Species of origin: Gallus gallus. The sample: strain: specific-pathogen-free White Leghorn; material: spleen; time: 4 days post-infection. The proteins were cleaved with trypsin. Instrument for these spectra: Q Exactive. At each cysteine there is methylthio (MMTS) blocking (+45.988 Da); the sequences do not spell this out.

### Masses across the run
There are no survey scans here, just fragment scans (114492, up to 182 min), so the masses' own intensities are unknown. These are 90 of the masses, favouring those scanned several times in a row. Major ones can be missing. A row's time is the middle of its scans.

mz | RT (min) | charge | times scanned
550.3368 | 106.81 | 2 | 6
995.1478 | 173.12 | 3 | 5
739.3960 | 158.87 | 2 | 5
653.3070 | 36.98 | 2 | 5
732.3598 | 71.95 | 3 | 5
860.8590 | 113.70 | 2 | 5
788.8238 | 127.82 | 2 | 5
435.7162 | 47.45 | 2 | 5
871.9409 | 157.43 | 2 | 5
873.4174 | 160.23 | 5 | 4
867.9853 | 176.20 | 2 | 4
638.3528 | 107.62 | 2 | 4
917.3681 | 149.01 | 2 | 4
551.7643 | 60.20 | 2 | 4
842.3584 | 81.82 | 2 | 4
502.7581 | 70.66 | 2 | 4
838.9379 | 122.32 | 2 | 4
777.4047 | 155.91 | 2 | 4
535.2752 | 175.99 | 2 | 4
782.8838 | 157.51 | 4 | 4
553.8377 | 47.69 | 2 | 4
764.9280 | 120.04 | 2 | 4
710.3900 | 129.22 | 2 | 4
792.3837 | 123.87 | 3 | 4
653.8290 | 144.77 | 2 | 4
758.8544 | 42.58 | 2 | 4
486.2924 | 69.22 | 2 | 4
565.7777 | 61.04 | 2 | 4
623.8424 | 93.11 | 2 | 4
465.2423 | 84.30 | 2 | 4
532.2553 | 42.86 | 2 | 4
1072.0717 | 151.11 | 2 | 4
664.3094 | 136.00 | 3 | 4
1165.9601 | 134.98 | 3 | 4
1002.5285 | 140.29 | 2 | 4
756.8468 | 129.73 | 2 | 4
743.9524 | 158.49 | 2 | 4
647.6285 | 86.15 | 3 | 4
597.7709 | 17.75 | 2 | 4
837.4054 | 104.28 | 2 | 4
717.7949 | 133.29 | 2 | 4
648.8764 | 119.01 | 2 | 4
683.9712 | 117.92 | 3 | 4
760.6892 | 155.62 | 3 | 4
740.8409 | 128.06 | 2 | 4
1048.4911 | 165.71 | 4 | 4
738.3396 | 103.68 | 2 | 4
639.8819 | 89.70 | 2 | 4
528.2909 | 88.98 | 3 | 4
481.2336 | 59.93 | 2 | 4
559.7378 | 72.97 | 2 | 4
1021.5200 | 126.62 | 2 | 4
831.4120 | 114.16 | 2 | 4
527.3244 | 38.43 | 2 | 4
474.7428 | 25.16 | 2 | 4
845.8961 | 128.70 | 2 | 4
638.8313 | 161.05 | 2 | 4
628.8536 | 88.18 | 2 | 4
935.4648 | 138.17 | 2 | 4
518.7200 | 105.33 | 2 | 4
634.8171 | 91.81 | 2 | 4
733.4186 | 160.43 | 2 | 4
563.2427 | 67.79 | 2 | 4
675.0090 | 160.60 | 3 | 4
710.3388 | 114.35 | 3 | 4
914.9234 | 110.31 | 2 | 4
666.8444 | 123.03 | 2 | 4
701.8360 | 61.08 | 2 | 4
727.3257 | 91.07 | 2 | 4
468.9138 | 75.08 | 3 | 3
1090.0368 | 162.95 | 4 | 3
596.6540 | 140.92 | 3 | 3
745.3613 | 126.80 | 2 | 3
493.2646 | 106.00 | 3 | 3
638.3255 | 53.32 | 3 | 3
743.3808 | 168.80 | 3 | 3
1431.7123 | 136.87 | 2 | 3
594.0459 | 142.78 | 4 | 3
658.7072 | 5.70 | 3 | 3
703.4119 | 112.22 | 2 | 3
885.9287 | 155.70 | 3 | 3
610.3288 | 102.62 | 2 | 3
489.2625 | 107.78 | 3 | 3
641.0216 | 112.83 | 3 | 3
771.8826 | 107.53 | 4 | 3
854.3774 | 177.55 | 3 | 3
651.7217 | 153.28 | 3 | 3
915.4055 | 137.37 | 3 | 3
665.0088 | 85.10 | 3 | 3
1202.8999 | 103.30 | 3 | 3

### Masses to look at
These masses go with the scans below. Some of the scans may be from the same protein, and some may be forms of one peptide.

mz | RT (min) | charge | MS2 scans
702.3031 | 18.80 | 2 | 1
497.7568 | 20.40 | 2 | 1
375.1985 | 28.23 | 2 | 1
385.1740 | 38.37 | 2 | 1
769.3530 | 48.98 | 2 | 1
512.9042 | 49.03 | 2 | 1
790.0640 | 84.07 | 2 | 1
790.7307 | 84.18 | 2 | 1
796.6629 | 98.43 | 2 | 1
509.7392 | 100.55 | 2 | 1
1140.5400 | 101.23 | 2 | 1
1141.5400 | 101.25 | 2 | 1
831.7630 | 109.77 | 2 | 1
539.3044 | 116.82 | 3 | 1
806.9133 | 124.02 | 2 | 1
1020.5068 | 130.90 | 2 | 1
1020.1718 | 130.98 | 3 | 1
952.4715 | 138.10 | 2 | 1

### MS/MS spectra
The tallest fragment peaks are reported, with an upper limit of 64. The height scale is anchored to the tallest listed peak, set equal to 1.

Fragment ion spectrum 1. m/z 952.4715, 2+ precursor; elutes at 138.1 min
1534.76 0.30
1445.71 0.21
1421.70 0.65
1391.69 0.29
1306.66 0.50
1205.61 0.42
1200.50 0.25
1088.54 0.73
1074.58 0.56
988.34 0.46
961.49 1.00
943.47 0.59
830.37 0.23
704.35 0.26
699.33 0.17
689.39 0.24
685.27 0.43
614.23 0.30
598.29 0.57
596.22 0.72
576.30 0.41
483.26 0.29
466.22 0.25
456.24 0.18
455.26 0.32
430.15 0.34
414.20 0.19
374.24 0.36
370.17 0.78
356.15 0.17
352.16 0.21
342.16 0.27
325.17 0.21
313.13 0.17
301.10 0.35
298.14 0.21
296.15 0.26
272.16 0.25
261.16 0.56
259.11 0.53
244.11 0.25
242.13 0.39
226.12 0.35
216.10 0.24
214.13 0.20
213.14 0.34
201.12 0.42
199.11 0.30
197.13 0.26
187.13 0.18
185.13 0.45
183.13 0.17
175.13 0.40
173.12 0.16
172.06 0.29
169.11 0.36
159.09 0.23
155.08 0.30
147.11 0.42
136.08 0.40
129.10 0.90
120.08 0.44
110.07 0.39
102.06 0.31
Matches:
* PGSQLDTMLGSLQSDLNK, 99%
Source protein: Paxillin (PXN, P49024)
Annotated peaks: y9 = 961.49 | b4 = 370.17 | y13 = 1421.70 | b9 = 943.47 | b6 = 598.29 | y2 = 261.16 | y10 = 1074.58 | y12 = 1306.66 | y11 = 1205.61 | y1 = 147.11 | y5 = 576.30 | y3 = 374.24 | y14 = 1534.76 | b2 = 155.08 | b5 = 483.26 | y6 = 704.35 | b5-NH3 = 466.22 | b8 = 830.37 | b4-H2O = 352.16 | b7 = 699.33

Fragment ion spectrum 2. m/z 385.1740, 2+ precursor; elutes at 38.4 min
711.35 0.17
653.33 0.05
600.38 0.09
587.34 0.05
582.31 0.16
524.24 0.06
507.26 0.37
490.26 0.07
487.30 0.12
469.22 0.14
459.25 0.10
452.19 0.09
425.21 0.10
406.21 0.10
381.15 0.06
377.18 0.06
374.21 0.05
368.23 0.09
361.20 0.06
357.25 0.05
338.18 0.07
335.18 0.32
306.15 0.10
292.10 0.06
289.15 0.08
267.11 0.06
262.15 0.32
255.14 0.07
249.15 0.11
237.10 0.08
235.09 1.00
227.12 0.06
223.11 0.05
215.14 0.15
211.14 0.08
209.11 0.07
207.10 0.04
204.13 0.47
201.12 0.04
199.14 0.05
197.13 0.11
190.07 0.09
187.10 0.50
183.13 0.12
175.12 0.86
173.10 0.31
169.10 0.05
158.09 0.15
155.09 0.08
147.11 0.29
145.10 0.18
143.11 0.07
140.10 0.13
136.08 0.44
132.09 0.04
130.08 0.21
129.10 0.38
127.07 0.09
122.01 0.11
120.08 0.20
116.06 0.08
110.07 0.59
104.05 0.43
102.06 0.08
Matches:
* CITAMGK, 99%
Source protein: Paxillin (PXN, P49024)
Annotated peaks: a2 = 235.09 | y2 = 204.13 | immonium M = 104.05 | y5 = 507.26 | y3 = 335.18 | y1 = 147.11 | y1-NH3 = 130.08 | y4 = 406.21

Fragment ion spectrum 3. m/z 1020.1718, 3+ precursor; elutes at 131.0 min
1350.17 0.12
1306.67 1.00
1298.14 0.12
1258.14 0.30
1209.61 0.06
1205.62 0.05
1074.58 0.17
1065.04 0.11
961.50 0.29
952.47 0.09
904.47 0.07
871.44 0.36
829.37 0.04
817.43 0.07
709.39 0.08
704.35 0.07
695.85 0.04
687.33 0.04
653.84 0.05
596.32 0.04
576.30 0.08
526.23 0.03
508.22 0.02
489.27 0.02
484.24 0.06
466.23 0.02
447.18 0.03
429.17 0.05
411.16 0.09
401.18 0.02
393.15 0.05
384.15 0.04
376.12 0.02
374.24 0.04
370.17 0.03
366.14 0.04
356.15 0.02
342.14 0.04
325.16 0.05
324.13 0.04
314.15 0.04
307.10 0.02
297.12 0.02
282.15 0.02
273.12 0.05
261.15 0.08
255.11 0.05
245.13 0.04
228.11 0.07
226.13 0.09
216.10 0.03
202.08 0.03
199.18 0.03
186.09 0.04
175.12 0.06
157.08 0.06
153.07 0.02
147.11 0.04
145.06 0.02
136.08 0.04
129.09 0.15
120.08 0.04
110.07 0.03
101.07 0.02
Compared with scan 1, the neutral mass is about 1154.57 Da heavier. The peaks in common include that scan's y2, y3, y5, y6, y9, y10, y11 and y12.
Matches:
* AGGSSSPPSTTPKPGSQLDTMLGSLQSDLNK, 99%
Source protein: Paxillin (PXN, P49024)
Annotated peaks: y12 = 1306.67 | y24++ = 1258.14 | y9 = 961.50 | y10 = 1074.58 | y25-NH3++ = 1298.14 | y26++ = 1350.17 | y20++ = 1065.04 | y18++ = 952.47 | y5 = 576.30 | y2 = 261.15 | y6 = 704.35 | y7 = 817.43 | y8 = 904.47 | y23++ = 1209.61 | int(PPSTT) = 484.24 | y11 = 1205.62 | b6-H2O = 429.17 | b4-H2O = 255.11 | b4 = 273.12 | y12++ = 653.84 | a4 = 245.13 | b5-H2O = 342.14 | y3 = 374.24 | b3 = 186.09 | y6-NH3 = 687.33 | b10 = 829.37 | y1 = 147.11 | b6 = 447.18 | int(SQ) = 216.10 | int(GGS) = 202.08 | b7-H2O = 526.23 | int(PGSQ) = 370.17 | int(SPP) = 282.15 | a2 = 101.07 | int(GS) = 145.06 | y4 = 489.27

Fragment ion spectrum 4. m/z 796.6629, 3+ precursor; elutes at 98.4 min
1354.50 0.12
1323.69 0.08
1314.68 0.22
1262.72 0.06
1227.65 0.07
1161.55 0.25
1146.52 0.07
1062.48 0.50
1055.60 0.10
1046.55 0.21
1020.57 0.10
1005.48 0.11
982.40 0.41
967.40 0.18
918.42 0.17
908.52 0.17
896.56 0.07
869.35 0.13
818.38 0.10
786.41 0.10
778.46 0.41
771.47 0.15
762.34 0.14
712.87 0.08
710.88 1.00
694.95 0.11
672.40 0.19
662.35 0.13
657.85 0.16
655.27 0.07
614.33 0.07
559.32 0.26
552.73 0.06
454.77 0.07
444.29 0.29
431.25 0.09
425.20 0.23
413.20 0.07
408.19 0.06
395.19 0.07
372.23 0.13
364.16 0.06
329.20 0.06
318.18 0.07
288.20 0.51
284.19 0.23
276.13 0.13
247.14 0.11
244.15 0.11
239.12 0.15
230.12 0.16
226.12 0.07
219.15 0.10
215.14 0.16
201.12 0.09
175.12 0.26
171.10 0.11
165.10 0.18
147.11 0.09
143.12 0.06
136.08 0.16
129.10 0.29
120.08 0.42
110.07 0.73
Matches:
* TWHPEHFVCTHCQEEIGSR, 90%
Source protein: Paxillin (PXN, P49024)
Annotated peaks: immonium H = 110.07 | immonium F = 120.08 | y16++ = 982.40 | y1 = 175.12 | b3 = 425.20 | y8 = 967.40 | y14++ = 869.35 | y11 = 1354.50 | y16+++ = 655.27 | int(HPE) = 364.16 | y9++ = 552.73

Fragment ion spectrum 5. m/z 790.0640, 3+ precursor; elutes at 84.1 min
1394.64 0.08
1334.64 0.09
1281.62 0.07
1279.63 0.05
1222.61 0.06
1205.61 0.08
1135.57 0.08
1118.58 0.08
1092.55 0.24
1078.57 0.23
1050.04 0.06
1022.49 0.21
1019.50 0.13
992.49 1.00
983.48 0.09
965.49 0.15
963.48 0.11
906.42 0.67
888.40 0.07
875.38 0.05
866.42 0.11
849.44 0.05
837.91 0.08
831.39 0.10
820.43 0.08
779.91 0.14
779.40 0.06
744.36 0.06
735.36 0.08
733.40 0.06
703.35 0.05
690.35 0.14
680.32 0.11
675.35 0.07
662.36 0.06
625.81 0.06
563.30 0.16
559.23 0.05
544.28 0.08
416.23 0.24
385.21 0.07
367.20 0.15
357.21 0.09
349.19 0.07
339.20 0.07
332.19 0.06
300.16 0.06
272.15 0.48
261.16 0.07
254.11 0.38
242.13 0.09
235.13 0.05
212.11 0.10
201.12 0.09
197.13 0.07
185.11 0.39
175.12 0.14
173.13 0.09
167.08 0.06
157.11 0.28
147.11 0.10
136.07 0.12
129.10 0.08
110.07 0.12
Matches:
* SPSLPNVTGPHYVIPESSSSAGGK, 90%
Source protein: Paxillin (PXN, P49024)
Annotated peaks: y20++ = 992.49 | y10 = 906.42 | b3-H2O = 254.11 | y22++ = 1092.55 | b4-H2O = 367.20 | y11 = 1019.50 | immonium Y = 136.07 | immonium H = 110.07 | y8 = 680.32 | y1 = 147.11 | int(SL) = 201.12 | a4 = 357.21 | int(SL-CO) = 173.13 | y20-H2O++ = 983.48 | y12 = 1118.58 | y1-H2O = 129.10 | b11++ = 544.28 | y3 = 261.16 | y10-H2O = 888.40 | b13++ = 675.35 | b4 = 385.21 | b12++ = 625.81 | b8-NH3 = 779.40 | b2-H2O = 167.08 | y4 = 332.19

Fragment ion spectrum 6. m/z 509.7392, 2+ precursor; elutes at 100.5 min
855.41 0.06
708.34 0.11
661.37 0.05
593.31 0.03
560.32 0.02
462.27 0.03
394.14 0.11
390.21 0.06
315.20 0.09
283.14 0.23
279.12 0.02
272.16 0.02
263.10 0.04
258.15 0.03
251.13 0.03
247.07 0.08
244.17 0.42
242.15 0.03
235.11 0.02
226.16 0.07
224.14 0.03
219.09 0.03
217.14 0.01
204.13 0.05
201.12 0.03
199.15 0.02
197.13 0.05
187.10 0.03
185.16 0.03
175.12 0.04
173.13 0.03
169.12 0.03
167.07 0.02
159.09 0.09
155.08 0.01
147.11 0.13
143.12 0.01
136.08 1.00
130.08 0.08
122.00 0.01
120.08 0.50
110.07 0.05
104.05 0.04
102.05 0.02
Matches:
* YFDMFAPK, 99%
Source protein: Paxillin (PXN, P49024)
Annotated peaks: immonium Y = 136.08 | immonium F = 120.08 | y2 = 244.17 | a2 = 283.14 | y6 = 708.34 | int(FDM) = 394.14 | y3 = 315.20 | int(DM) = 247.07 | y2-H2O = 226.16 | y7 = 855.41 | immonium M = 104.05 | int(FD) = 263.10 | y4 = 462.27 | y5 = 593.31 | int(MF) = 279.12 | int(FD-CO) = 235.11

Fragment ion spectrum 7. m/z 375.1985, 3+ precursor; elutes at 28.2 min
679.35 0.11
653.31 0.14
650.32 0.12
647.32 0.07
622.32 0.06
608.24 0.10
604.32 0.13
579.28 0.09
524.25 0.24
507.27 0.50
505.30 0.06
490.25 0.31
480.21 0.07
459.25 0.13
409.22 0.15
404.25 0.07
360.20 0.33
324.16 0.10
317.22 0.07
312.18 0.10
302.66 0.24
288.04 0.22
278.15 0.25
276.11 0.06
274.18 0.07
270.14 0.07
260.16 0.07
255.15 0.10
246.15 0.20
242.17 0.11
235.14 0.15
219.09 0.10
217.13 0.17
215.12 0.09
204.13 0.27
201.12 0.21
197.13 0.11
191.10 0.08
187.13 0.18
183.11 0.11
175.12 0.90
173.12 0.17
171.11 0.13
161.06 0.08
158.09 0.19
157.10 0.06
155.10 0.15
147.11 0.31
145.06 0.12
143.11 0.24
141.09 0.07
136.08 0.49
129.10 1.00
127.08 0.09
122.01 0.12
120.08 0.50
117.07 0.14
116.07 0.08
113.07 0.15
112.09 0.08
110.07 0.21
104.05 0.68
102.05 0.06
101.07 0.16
Matches: unknown

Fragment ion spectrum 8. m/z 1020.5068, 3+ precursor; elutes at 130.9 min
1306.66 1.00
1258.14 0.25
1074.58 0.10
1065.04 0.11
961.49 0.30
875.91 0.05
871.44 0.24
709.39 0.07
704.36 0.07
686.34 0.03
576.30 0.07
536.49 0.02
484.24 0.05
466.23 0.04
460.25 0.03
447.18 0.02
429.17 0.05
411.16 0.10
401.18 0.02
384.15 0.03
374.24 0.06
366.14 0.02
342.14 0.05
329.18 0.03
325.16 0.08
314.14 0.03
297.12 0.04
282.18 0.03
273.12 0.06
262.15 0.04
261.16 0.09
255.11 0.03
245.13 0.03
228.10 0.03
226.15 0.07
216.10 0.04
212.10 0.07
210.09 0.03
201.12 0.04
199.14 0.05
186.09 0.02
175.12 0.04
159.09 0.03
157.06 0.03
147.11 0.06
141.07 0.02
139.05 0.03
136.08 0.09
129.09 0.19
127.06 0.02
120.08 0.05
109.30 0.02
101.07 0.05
Matches:
* AGGSSSPPSTTPKPGSQLDTMLGSLQSDLNK at M+1, 90%
Source protein: Paxillin (PXN, P49024)
Annotated peaks: y12 = 1306.66 | y9 = 961.49 | y24++ = 1258.14 | y20++ = 1065.04 | y10 = 1074.58 | y2 = 261.16 | y5 = 576.30 | y6 = 704.36 | y1 = 147.11 | b4 = 273.12 | y3 = 374.24 | b6-H2O = 429.17 | a2 = 101.07 | b5-H2O = 342.14 | int(SQ) = 216.10 | int(SL) = 201.12 | y6-H2O = 686.34 | b4-H2O = 255.11 | int(SQL) = 329.18 | b6 = 447.18 | b3 = 186.09

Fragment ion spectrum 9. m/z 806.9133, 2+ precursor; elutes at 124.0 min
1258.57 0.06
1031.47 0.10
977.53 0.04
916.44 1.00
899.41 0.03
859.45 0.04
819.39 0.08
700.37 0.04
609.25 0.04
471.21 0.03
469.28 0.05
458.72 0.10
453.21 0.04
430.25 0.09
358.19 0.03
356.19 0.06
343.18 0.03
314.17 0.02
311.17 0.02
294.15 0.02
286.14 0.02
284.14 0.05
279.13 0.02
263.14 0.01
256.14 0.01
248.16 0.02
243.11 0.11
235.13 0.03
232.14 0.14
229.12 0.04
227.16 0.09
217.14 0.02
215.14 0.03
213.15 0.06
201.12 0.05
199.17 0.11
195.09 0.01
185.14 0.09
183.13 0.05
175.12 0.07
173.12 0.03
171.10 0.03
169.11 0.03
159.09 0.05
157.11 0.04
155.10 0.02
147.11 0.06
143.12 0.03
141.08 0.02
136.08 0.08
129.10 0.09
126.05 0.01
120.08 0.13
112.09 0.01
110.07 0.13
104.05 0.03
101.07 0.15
Matches:
* ILQNLDPPICIDGR, 99%
Source protein: RNA binding motif protein 6 (RBM6, A0A1D5PAD2)
Annotated peaks: y8 = 916.44 | immonium Q = 101.07 | y2 = 232.14 | y8++ = 458.72 | y9 = 1031.47 | y7 = 819.39 | y1 = 175.12 | int(LQN) = 356.19 | b4 = 469.28 | y5 = 609.25 | int(LD) = 229.12 | y8-NH3 = 899.41 | int(IDG) = 286.14 | immonium R-NH3 = 112.09

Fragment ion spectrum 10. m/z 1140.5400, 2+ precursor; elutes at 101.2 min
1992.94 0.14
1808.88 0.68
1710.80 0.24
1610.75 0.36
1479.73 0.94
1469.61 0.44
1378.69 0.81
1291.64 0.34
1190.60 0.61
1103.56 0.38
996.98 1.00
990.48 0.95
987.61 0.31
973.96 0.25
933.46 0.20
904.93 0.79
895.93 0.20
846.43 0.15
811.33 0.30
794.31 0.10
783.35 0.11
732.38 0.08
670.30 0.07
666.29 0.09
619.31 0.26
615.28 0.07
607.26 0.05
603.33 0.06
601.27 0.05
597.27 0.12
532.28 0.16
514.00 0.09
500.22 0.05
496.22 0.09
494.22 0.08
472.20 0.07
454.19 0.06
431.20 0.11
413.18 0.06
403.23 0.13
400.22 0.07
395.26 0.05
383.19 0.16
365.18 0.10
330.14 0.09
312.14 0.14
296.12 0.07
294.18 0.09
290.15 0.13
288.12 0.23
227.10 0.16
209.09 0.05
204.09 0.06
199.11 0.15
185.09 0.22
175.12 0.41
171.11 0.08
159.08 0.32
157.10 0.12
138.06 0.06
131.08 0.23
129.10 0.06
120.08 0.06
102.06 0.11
Matches:
* SAEPSPTMTSTSLGSNLSELDR, 99%
Source protein: Paxillin (PXN, P49024)
Annotated peaks: y19++ = 996.98 | y9 = 990.48 | y14 = 1479.73 | y13 = 1378.69 | y17++ = 904.93 | y17 = 1808.88 | y11 = 1190.60 | y1 = 175.12 | y10 = 1103.56 | y15 = 1610.75 | y12 = 1291.64 | b2 = 159.08 | y5 = 619.31 | b3 = 288.12 | a2 = 131.08 | int(PS) = 185.09 | y17-H2O++ = 895.93 | y8 = 933.46 | int(EP) = 227.10 | int(PSPT) = 383.19 | y4 = 532.28 | y7 = 846.43 | int(PT) = 199.11 | y19 = 1992.94 | y2 = 290.15 | y3 = 403.23 | int(PS-CO) = 157.10 | immonium E = 102.06 | int(PTMT) = 431.20 | b8-H2O = 783.35 | int(LG) = 171.11 | y6 = 732.38 | b5 = 472.20 | b7 = 670.30 | int(PSPTMT) = 615.28 | b5-H2O = 454.19 | int(EP-H2O) = 209.09

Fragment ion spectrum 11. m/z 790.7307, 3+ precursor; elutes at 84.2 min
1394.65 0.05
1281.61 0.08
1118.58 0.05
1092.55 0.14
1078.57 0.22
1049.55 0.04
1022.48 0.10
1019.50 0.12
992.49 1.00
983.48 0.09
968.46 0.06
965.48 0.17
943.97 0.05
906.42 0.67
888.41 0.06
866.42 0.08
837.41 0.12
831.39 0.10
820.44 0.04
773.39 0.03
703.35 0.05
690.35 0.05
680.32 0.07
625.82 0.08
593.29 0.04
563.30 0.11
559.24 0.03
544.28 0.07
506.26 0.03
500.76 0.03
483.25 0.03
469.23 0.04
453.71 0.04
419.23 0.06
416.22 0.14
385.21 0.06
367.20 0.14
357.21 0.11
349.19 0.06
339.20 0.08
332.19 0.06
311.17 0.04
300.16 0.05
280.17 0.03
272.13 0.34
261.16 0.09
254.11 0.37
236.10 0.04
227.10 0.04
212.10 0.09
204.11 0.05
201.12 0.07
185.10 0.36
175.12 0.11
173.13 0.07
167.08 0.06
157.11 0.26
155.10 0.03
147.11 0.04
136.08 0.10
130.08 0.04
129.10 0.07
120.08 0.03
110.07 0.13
Matches:
* SPSLPNVTGPHYVIPESSSSAGGK at M+2, 99%
Source protein: Paxillin (PXN, P49024)
Annotated peaks: y20++ = 992.49 | y10 = 906.42 | b3-H2O = 254.11 | b4-H2O = 367.20 | y22++ = 1092.55 | immonium H = 110.07 | y11 = 1019.50 | y17++ = 837.41 | a4 = 357.21 | immonium Y = 136.08 | y20-H2O++ = 983.48 | int(PN) = 212.10 | y3 = 261.16 | b12++ = 625.82 | b11++ = 544.28 | y1-H2O = 129.10 | y8 = 680.32 | y4 = 332.19 | b2-H2O = 167.08 | y5 = 419.23 | b4 = 385.21 | y10-H2O = 888.41 | y12 = 1118.58 | y19++ = 943.97 | y1 = 147.11 | int(PNV) = 311.17 | y10++ = 453.71 | y7 = 593.29 | int(PE) = 227.10 | y1-NH3 = 130.08 | y6 = 506.26

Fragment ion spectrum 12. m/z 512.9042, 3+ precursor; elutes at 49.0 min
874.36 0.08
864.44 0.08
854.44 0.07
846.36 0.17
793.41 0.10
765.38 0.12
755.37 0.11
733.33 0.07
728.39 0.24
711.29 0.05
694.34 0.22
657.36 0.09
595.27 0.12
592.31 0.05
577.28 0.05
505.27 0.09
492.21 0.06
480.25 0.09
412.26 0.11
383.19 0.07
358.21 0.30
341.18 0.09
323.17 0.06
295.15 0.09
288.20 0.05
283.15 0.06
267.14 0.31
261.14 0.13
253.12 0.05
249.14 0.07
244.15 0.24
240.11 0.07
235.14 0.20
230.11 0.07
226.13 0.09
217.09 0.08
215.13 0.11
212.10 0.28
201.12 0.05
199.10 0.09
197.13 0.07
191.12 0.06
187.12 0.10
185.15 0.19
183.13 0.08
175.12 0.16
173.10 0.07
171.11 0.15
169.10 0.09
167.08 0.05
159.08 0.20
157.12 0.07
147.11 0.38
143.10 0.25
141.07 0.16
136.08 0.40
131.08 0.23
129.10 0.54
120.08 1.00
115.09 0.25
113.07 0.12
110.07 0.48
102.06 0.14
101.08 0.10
Matches:
* ASEEEHVYSFPNK, 99%
Source protein: Paxillin (PXN, P49024)
Annotated peaks: immonium F = 120.08 | immonium H = 110.07 | immonium Y = 136.08 | y1 = 147.11 | y3 = 358.21 | y2++ = 131.08 | b2 = 159.08 | immonium E = 102.06 | y6 = 755.37 | y3-NH3 = 341.18 | y4 = 505.27 | y12++ = 733.33 | y7 = 854.44 | y5 = 592.31

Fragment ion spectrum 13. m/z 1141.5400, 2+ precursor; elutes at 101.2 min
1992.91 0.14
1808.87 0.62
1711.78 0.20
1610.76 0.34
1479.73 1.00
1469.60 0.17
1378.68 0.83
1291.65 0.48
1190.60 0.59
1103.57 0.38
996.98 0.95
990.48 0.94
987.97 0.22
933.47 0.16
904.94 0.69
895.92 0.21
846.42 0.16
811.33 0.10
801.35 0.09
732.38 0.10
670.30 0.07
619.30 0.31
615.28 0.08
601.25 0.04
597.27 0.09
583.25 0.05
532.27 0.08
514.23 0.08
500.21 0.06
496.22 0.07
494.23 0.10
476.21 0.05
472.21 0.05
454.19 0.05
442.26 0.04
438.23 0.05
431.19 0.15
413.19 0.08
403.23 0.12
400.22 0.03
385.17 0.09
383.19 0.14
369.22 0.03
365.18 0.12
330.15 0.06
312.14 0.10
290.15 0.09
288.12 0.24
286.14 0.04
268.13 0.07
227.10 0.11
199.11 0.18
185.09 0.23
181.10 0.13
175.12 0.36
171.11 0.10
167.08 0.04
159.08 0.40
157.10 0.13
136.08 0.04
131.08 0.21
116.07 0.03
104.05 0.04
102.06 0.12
Matches:
* SAEPSPTMTSTSLGSNLSELDR at M+2, 99%
Source protein: Paxillin (PXN, P49024)
Annotated peaks: y14 = 1479.73 | y19++ = 996.98 | y9 = 990.48 | y13 = 1378.68 | y17++ = 904.94 | y17 = 1808.87 | y11 = 1190.60 | y12 = 1291.65 | b2 = 159.08 | y10 = 1103.57 | y1 = 175.12 | y15 = 1610.76 | y5 = 619.30 | b3 = 288.12 | int(PS) = 185.09 | y19-H2O++ = 987.97 | y17-H2O++ = 895.92 | a2 = 131.08 | int(PT) = 199.11 | y7 = 846.42 | y8 = 933.47 | int(PTMT) = 431.19 | int(PSPT) = 383.19 | int(PS-CO) = 157.10 | int(PT-H2O) = 181.10 | immonium E = 102.06 | y3 = 403.23 | int(EP) = 227.10 | y6 = 732.38 | int(PTM-H2O) = 312.14 | int(LG) = 171.11 | b4 = 385.17 | b8 = 801.35 | y2 = 290.15 | y4 = 532.27 | int(PSPTMT) = 615.28 | int(PSPTM) = 514.23 | int(SPT-H2O) = 268.13 | b7 = 670.30 | int(PTM) = 330.15 | b5 = 472.21 | b5-H2O = 454.19 | int(SPT) = 286.14 | immonium M = 104.05 | int(PS-H2O) = 167.08

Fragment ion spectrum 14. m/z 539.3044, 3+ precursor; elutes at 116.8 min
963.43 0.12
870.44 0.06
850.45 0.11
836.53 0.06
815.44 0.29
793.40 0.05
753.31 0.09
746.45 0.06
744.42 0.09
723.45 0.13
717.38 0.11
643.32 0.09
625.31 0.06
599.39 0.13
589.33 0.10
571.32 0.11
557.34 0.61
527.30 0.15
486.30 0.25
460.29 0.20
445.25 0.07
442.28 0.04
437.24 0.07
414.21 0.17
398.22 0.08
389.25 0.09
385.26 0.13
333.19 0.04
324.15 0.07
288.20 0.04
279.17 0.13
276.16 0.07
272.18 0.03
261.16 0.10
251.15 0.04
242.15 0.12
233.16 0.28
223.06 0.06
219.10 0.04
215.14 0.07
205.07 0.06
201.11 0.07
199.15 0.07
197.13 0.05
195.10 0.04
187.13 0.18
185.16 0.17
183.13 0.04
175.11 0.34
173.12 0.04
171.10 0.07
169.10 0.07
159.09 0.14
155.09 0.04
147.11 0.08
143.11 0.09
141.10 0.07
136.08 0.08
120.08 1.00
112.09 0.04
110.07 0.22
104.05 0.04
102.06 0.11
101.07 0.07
Matches: not identified

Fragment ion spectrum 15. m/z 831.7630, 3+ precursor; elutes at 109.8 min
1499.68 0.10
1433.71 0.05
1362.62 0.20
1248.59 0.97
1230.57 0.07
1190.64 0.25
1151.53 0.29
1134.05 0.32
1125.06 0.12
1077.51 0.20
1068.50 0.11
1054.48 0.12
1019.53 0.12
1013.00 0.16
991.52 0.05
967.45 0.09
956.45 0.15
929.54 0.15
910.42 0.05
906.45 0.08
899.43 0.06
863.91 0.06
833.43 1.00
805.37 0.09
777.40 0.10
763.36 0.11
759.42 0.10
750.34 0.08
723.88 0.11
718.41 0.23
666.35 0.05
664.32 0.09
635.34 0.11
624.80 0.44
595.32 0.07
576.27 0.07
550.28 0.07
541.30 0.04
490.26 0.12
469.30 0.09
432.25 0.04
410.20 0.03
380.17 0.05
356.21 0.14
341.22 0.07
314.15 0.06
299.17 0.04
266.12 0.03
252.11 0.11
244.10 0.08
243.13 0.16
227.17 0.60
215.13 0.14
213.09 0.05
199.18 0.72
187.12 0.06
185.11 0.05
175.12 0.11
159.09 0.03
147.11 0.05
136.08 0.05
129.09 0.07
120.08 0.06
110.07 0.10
Matches:
* LLLELNAVQHNPPSGFSADEVSR, 99%
Source protein: Paxillin (PXN, P49024)
Annotated peaks: y12 = 1248.59 | a2 = 199.18 | b2 = 227.17 | y12++ = 624.80 | y21++ = 1134.05 | y11 = 1151.53 | y13 = 1362.62 | y20++ = 1077.51 | int(LE) = 243.13 | y19++ = 1013.00 | y18++ = 956.45 | y21-H2O++ = 1125.06 | y4 = 490.26 | y10 = 1054.48 | y20-H2O++ = 1068.50 | y7 = 763.36 | y1 = 175.12 | immonium H = 110.07 | y14 = 1499.68 | y9 = 967.45 | y15-H2O++ = 805.37 | b4 = 469.30 | y14++ = 750.34 | y12-H2O = 1230.57 | y11++ = 576.27 | y17++ = 899.43 | immonium F = 120.08 | y16++ = 863.91 | int(QHN) = 380.17 | y8 = 910.42 | int(LNA) = 299.17 | int(QH) = 266.12

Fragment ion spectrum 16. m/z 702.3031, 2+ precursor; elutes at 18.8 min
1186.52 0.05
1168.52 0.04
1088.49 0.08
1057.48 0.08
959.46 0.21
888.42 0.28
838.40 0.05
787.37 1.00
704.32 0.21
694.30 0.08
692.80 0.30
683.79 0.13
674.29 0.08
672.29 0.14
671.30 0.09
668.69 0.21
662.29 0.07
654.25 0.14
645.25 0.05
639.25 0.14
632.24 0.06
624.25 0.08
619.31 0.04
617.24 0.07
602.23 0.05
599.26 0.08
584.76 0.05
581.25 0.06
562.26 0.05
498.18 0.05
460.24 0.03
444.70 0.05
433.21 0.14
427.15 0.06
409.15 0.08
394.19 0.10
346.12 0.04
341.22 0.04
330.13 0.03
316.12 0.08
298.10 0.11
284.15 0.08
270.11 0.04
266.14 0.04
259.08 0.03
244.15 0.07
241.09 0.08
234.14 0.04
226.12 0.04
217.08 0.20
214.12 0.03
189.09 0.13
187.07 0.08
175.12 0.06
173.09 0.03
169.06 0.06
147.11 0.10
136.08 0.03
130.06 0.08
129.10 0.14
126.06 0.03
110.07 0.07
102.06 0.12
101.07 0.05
Matches:
* EGEEATPQEGGGSR, 99%
Source protein: RNA binding motif protein 6 (RBM6, A0A1D5PAD2)
Annotated peaks: y8 = 787.37 | y9 = 888.42 | y10 = 959.46 | a1 = 102.06 | b3-H2O = 298.10 | y8++ = 394.19 | b3 = 316.12 | y11 = 1088.49 | b2 = 187.07 | b6 = 617.24 | y1 = 175.12 | b4-H2O = 427.15 | b2-H2O = 169.06 | b5-H2O = 498.18 | immonium Q = 101.07 | y6 = 562.26 | int(EEA) = 330.13

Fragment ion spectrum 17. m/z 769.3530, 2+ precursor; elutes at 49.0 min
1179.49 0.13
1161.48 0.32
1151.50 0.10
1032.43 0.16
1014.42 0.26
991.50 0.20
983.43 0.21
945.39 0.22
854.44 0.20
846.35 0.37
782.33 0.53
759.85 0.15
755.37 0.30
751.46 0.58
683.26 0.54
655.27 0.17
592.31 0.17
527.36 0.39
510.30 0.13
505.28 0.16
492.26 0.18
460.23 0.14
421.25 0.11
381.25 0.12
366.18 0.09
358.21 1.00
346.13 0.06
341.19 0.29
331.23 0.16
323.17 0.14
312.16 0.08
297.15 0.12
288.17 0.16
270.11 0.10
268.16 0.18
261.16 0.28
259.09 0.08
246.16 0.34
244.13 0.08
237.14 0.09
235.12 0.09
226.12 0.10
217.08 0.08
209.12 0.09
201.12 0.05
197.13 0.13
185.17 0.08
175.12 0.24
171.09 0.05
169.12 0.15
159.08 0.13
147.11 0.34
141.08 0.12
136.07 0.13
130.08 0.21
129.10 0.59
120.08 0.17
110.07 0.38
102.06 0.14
Matches:
* ASEEEHVYSFPNK at M+1, 99%
Source protein: Paxillin (PXN, P49024)
Annotated peaks: y3 = 358.21 | y1-H2O = 129.10 | b6 = 683.26 | b7 = 782.33 | immonium H = 110.07 | y1 = 147.11 | b10-H2O = 1161.48 | y6 = 755.37 | y3-NH3 = 341.19 | y2 = 261.16 | b9-H2O = 1014.42 | b8 = 945.39 | y1-NH3 = 130.08 | y7 = 854.44 | y8 = 991.50 | y5 = 592.31 | a6 = 655.27 | immonium F = 120.08 | b9 = 1032.43 | y4 = 505.28 | prec-H2O++ = 759.85 | immonium E = 102.06 | b2 = 159.08 | b10 = 1179.49 | a10 = 1151.50 | b3-H2O = 270.11 | int(HV) = 237.14 | int(EHV) = 366.18 | int(EE) = 259.09 | int(SE) = 217.08 | y2-NH3 = 244.13

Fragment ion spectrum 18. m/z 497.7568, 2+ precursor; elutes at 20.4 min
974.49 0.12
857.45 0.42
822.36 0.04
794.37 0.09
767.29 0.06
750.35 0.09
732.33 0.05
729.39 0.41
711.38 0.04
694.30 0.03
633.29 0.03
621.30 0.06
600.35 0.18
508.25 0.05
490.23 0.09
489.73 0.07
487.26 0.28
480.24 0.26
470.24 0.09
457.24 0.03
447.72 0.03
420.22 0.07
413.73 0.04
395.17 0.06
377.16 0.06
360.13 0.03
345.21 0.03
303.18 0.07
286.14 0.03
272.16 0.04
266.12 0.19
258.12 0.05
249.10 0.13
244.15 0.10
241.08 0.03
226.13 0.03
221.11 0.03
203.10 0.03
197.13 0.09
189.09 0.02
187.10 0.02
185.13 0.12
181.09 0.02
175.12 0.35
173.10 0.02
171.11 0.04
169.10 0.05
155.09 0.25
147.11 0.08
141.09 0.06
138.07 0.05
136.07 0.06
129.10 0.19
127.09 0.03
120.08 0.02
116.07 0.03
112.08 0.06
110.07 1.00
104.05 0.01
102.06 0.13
Matches:
* HQELPSQR, 99%
Source protein: RNA binding motif protein 6 (RBM6, A0A1D5PAD2)
Annotated peaks: immonium H = 110.07 | y7 = 857.45 | y6 = 729.39 | y1 = 175.12 | y4 = 487.26 | b2 = 266.12 | y5 = 600.35 | b2-NH3 = 249.10 | immonium E = 102.06 | y4-NH3 = 470.24 | y7-H2O++ = 420.22 | y2 = 303.18 | b3-H2O = 377.16 | b3 = 395.17 | b4 = 508.25 | y6-H2O = 711.38

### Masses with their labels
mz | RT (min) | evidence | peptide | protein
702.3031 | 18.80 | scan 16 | EGEEATPQEGGGSR | RBM6
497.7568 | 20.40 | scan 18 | HQELPSQR | RBM6
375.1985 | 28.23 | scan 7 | unknown | -
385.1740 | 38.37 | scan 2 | CITAMGK | PXN
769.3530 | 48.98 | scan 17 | ASEEEHVYSFPNK at M+1 | PXN
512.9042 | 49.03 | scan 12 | ASEEEHVYSFPNK | PXN
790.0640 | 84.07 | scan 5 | SPSLPNVTGPHYVIPESSSSAGGK | PXN
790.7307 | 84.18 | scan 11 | SPSLPNVTGPHYVIPESSSSAGGK at M+2 | PXN
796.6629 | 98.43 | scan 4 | TWHPEHFVCTHCQEEIGSR | PXN
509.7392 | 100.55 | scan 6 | YFDMFAPK | PXN
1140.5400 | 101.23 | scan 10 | SAEPSPTMTSTSLGSNLSELDR | PXN
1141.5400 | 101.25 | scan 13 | SAEPSPTMTSTSLGSNLSELDR at M+2 | PXN
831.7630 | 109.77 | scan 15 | LLLELNAVQHNPPSGFSADEVSR | PXN
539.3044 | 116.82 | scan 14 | unknown | -
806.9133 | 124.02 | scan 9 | ILQNLDPPICIDGR | RBM6
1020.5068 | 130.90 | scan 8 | AGGSSSPPSTTPKPGSQLDTMLGSLQSDLNK at M+1 | PXN
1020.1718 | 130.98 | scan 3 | AGGSSSPPSTTPKPGSQLDTMLGSLQSDLNK | PXN
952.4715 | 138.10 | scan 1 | PGSQLDTMLGSLQSDLNK | PXN

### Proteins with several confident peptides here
- Scans 1, 2, 3, 4, 5, 6, 8, 10, 11, 12, 13, 15 and 17: 9 peptides of Paxillin (PXN, P49024). These scans cover residues 111-123, 126-194, 285-315, 344-362, 436-443 and 514-520 of its 559 residues.
- Scans 9, 16 and 18: 3 peptides of RNA binding motif protein 6 (RBM6, A0A1D5PAD2). These scans cover residues 672-693 and 755-768 of its 1180 residues.